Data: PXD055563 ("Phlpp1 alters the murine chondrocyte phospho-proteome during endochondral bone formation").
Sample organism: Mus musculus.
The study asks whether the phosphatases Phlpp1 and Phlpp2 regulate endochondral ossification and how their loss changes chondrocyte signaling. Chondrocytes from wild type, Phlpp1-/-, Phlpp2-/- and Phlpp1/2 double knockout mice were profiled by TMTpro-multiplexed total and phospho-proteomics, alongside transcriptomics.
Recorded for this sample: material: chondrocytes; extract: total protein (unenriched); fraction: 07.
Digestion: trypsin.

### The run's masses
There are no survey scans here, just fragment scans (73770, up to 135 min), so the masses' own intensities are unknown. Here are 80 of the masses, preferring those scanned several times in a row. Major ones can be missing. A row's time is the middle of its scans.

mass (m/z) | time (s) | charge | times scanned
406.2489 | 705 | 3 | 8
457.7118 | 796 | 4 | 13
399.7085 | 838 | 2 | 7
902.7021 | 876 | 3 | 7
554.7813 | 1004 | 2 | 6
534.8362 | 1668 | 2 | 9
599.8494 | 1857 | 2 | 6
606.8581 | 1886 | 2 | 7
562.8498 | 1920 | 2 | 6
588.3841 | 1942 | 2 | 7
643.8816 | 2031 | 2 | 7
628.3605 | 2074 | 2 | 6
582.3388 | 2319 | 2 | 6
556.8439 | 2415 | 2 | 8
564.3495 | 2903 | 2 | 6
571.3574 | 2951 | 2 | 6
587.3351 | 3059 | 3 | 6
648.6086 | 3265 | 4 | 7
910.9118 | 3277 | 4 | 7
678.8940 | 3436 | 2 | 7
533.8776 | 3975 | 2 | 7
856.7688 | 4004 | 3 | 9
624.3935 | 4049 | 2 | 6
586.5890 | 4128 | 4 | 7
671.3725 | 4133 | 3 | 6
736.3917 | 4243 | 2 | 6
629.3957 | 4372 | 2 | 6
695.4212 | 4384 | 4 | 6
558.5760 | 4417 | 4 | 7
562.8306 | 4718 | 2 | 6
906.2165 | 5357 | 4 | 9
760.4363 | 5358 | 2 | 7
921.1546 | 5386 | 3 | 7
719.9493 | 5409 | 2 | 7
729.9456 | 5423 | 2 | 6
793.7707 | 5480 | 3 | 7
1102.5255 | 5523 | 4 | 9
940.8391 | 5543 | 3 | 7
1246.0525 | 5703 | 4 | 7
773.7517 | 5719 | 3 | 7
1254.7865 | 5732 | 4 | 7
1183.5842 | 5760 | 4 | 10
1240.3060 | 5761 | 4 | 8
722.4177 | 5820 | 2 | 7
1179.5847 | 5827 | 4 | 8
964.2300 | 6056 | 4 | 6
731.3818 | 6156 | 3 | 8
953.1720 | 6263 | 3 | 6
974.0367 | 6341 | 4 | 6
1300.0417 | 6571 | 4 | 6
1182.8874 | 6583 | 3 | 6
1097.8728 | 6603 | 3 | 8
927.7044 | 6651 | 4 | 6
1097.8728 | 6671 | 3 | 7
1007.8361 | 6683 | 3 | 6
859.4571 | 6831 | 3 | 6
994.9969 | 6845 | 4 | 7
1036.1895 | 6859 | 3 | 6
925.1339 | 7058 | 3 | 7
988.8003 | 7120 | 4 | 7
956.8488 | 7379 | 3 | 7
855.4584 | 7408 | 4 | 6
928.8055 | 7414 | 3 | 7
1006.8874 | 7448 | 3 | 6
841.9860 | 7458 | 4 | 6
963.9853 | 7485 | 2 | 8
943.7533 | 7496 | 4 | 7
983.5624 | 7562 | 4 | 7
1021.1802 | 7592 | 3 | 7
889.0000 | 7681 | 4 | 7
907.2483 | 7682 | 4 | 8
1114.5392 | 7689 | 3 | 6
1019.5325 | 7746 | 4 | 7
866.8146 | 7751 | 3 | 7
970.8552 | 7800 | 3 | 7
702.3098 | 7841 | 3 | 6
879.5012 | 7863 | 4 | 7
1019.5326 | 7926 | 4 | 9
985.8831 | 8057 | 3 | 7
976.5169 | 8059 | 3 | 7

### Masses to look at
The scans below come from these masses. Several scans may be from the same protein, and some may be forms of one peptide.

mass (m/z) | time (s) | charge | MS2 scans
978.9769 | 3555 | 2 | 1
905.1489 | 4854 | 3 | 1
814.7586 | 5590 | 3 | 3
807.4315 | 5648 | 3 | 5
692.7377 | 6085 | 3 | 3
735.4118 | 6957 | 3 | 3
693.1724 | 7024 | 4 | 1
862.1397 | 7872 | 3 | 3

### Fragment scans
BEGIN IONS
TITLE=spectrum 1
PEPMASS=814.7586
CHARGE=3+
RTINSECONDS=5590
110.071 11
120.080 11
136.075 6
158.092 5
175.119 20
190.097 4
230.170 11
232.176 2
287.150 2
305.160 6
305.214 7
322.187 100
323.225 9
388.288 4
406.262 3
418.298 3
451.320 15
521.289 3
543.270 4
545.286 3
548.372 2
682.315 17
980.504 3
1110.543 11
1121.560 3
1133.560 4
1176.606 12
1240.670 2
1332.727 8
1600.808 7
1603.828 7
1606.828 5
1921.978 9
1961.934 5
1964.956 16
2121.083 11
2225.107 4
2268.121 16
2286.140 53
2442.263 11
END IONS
Annotation: 322.187 [y2], 175.119 [y1], 682.315 [y6], 2121.083 [b14], 2442.263 [precursor], 120.080 [F immonium], 1110.543 [y10], 1921.978 [y14], 1332.727 [b6], 305.214 [tag ion], 305.160 [y2-NH3], 158.092 [y1-NH3], 406.262 [b1], 521.289 [b2]
Candidate: [TMTpro]-TDLEK[TMTpro]DIISDTSGDFR, carrying a sodium ion in place of a proton (+21.982 Da) at an undetermined site
Confidence: 0.40
From: Annexin A2 (Anxa2, P07356), if the peptide is right

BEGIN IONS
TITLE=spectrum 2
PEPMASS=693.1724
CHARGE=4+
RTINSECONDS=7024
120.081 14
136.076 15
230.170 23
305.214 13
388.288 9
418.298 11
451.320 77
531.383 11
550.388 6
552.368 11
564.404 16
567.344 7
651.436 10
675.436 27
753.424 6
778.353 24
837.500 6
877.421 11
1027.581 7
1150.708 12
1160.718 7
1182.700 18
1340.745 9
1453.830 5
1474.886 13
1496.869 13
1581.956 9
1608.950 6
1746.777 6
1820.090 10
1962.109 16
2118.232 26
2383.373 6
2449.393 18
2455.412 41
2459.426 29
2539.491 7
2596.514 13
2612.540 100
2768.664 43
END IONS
Annotation: -
Candidate: no reliable match

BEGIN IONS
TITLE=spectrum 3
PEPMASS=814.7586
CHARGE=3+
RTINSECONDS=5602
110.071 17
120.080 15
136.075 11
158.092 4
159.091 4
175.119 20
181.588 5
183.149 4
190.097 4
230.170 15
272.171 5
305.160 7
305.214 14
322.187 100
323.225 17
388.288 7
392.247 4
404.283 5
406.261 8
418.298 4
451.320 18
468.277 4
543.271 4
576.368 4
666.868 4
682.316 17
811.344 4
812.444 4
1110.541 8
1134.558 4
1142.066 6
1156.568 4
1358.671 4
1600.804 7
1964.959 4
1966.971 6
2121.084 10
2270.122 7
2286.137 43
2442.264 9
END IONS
Annotation: 322.187 [y2], 175.119 [y1], 682.316 [y6], 120.080 [F immonium], 305.214 [tag ion], 2121.084 [b14], 2442.264 [precursor], 1110.541 [y10], 406.261 [b1], 305.160 [y2-NH3], 158.092 [y1-NH3], 543.271 [b2], 666.868 [b6 2+], 812.444 [int. D[Cation:Na]LEK[TMTpro]]
Candidate: [TMTpro]-TDLEK[TMTpro]DIISDTSGDFR with a sodium ion in place of a proton (+21.982 Da) (unlocalised)
Confidence: 0.40
From: Annexin A2 (Anxa2, P07356), if the peptide is right

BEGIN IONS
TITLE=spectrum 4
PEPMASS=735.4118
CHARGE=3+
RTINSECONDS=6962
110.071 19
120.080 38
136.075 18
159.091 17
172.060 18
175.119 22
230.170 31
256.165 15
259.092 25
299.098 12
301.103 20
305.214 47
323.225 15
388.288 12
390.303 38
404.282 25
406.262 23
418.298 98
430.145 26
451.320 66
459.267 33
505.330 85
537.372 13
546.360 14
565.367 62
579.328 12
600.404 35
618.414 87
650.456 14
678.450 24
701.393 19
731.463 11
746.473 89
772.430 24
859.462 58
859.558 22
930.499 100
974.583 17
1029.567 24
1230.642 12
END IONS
Annotation: 930.499 [y9], 746.473 [b4], 618.414 [b3], 505.330 [b2], 859.462 [y8], 305.214 [tag ion], 600.404 [b3-H2O], 459.267 [y4], 772.430 [y7], 1029.567 [y10], 406.262 [b1], 859.558 [b5], 175.119 [y1], 701.393 [y6], 974.583 [b6], 1230.642 [y12]
Candidate: [TMTpro]-TVLQIDNSVASALEGINR
Confidence: 0.99
From: Mitochondrial import receptor subunit TOM34 (Tomm34, Q9CYG7)

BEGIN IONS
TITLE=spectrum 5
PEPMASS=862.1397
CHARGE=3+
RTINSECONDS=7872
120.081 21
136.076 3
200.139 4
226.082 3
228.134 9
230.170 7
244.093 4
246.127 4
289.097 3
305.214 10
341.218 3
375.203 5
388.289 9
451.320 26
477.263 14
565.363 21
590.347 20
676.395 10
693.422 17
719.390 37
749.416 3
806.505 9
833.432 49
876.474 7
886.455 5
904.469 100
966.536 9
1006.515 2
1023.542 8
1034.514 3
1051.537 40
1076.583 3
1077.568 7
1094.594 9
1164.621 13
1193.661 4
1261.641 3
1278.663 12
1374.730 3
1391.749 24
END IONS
Annotation: 904.469 [b6], 833.432 [b5], 1051.537 [b7], 719.390 [b4], 451.320 [y1], 1391.749 [b10], 120.081 [F immonium], 565.363 [y2], 590.347 [b3], 693.422 [y3], 477.263 [b2], 1164.621 [b8], 1278.663 [b9], 676.395 [y3-NH3], 305.214 [tag ion], 966.536 [y5], 806.505 [y4], 1094.594 [y6], 228.134 [int. LN], 1023.542 [a7], 876.474 [a6], 1077.568 [y6-NH3], 886.455 [b6-H2O], 375.203 [int. FLN], 1193.661 [y7], 244.093 [int. EN], 200.139 [int. LN-CO], 289.097 [int. QC[Carbamidomethyl]], 341.218 [int. LNL], 226.082 [int. EN-H2O], 1374.730 [b10-NH3], 1034.514 [b7-NH3], 1261.641 [b9-NH3]
Candidate: [TMTpro]-GDLENAFLNLVQC[Carbamidomethyl]IQNK[TMTpro]
Confidence: 0.99
From: Annexin A2 (Anxa2, P07356)

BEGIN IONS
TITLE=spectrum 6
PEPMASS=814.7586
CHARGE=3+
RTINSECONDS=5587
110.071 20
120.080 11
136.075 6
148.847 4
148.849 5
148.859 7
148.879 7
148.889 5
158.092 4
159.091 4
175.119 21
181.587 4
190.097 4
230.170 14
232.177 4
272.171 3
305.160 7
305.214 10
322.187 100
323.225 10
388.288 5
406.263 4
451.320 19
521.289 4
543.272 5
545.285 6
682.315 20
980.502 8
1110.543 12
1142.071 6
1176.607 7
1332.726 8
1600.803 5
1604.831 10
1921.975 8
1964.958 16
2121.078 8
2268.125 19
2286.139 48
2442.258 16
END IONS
Annotation: 322.187 [y2], 175.119 [y1], 682.315 [y6], 2442.258 [precursor], 1110.543 [y10], 120.080 [F immonium], 305.214 [tag ion], 2121.078 [b14], 1332.726 [b6], 1921.975 [y14], 305.160 [y2-NH3], 521.289 [b2], 158.092 [y1-NH3], 406.263 [b1]
Candidate: [TMTpro]-TDLEK[TMTpro]DIISDTSGDFR + a sodium ion in place of a proton (+21.982 Da) (site open)
Confidence: 0.40
From: Annexin A2 (Anxa2, P07356), if the peptide is right

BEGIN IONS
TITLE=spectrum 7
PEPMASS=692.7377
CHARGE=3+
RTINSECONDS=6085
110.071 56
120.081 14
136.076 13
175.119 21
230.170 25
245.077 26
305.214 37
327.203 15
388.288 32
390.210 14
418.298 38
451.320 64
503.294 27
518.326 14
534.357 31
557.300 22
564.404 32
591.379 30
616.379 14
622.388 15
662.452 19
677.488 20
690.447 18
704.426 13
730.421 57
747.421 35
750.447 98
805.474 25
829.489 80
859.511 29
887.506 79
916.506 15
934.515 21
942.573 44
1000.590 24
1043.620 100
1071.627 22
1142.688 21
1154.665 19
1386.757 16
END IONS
Annotation: 1043.620 [y9], 829.489 [y7], 730.421 [y6], 942.573 [y8], 305.214 [tag ion], 534.357 [b2], 591.379 [b3], 503.294 [y4], 245.077 [int. DE], 805.474 [b5], 1142.688 [y10], 175.119 [y1], 934.515 [b6], 662.452 [a4], 690.447 [b4], 1386.757 [y12], 327.203 [int. IVN], 916.506 [b6-H2O], 390.210 [y3], 616.379 [y5], 704.426 [int. K[TMTpro]GVD]
Candidate: TK[TMTpro]GVDEVTIVNILTNR
Confidence: 0.99
From: Annexin A2 (Anxa2, P07356)

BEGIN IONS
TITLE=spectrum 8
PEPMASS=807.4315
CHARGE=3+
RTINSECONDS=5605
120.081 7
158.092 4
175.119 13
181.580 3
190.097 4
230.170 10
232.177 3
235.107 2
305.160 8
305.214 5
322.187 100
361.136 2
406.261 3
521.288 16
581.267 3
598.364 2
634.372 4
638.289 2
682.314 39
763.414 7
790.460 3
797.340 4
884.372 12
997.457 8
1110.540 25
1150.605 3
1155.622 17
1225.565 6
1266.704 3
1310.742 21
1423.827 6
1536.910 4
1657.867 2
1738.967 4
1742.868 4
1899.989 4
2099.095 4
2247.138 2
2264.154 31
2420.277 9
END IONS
Annotation: 322.187 [y2], 682.314 [y6], 1110.540 [y10], 1310.742 [b6], 521.288 [b2], 175.119 [y1], 884.372 [y8], 2420.277 [precursor], 305.160 [y2-NH3], 997.457 [y9], 120.081 [F immonium], 763.414 [b4], 1423.827 [b7], 1225.565 [y11], 305.214 [tag ion], 1536.910 [b8], 2099.095 [b14], 634.372 [b3], 158.092 [y1-NH3], 1899.989 [y14], 797.340 [y7], 1738.967 [b10], 406.261 [b1], 790.460 [int. DLEK[TMTpro]], 581.267 [y5], 1657.867 [y12], 598.364 [b5 2+], 361.136 [int. DTSG]
Candidate: [TMTpro]-TDLEK[TMTpro]DIISDTSGDFR
Confidence: 0.99
From: Annexin A2 (Anxa2, P07356)

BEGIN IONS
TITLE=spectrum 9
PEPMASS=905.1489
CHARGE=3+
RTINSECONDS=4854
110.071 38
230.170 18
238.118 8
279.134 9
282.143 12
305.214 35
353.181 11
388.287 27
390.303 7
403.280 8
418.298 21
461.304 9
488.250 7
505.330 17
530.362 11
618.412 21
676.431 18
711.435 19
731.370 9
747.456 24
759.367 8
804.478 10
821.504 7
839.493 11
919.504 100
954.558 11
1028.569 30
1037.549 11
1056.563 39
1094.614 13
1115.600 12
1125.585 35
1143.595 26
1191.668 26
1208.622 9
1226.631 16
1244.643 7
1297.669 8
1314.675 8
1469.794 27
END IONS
Annotation: 919.504 [b6], 1056.563 [b7], 110.071 [H immonium], 1125.585 [b8-H2O], 305.214 [tag ion], 1028.569 [a7], 1469.794 [y11], 1143.595 [b8], 747.456 [b4], 618.412 [b3], 418.298 [b1], 711.435 [y3], 676.431 [int. GSVK[TMTpro]], 505.330 [b2], 1226.631 [b9-H2O], 1115.600 [a8], 282.143 [int. PPS], 954.558 [y6], 353.181 [int. PPSA], 530.362 [int. K[TMTpro]P], 804.478 [b5], 279.134 [y2], 390.303 [a1], 1244.643 [b9]
Candidate: [TMTpro]-LSLEGDHSTPPSAYGSVK[TMTpro]PY
Confidence: 0.99
From: Annexin A2 (Anxa2, P07356)

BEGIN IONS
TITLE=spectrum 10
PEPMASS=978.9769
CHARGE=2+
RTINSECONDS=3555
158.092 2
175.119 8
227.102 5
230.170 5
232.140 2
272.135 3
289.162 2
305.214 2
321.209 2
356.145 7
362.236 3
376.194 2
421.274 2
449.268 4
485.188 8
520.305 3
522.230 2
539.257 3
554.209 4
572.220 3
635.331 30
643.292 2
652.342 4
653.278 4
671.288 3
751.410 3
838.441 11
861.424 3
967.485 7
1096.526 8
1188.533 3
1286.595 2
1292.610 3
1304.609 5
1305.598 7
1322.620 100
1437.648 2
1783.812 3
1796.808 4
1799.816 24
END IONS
Annotation: 1322.620 [y11], 635.331 [b4], 838.441 [y7], 1096.526 [y9], 175.119 [y1], 485.188 [int. PEEE], 967.485 [y8], 356.145 [int. PEE], 1304.609 [y11-H2O], 227.102 [int. PE], 652.342 [y5], 449.268 [b2], 539.257 [y4], 520.305 [b3], 671.288 [int. PEEESV], 861.424 [b6], 572.220 [int. PEEES], 272.135 [y2-NH3], 1188.533 [b9-H2O], 362.236 [b1], 751.410 [y6], 305.214 [tag ion], 421.274 [a2], 158.092 [y1-NH3], 376.194 [y3], 289.162 [y2], 522.230 [y4-NH3], 1437.648 [y12]
Candidate: [TMTpro]-GSADPEEESVLYSNR
Confidence: 0.99
From: Mitochondrial import receptor subunit TOM34 (Tomm34, Q9CYG7)

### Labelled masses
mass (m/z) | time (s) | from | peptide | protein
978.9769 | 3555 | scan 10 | [TMTpro]-GSADPEEESVLYSNR | Tomm34
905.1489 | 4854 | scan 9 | [TMTpro]-LSLEGDHSTPPSAYGSVK[TMTpro]PY | Anxa2
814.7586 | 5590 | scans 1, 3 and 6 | [TMTpro]-TDLEK[TMTpro]DIISDTSGDFR, carrying a sodium ion in place of a proton (+21.982 Da) at an undetermined site (only a guess) | Anxa2, if the peptide is right
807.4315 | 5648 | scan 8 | [TMTpro]-TDLEK[TMTpro]DIISDTSGDFR | Anxa2
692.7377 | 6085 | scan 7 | TK[TMTpro]GVDEVTIVNILTNR | Anxa2
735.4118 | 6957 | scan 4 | [TMTpro]-TVLQIDNSVASALEGINR | Tomm34
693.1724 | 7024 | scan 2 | no label | -
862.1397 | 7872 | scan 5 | [TMTpro]-GDLENAFLNLVQC[Carbamidomethyl]IQNK[TMTpro] | Anxa2

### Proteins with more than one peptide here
- Scans 4 and 10: 2 peptides of Mitochondrial import receptor subunit TOM34 (Tomm34, Q9CYG7). These scans cover residues 43-57 and 110-127 of its 309 residues.
- Scans 5, 7, 8 and 9: 4 peptides of Annexin A2 (Anxa2, P07356). These scans cover residues 11-30, 48-63, 153-168 and 250-266 of its 339 residues. Scans 1, 3 and 6 may belong here too.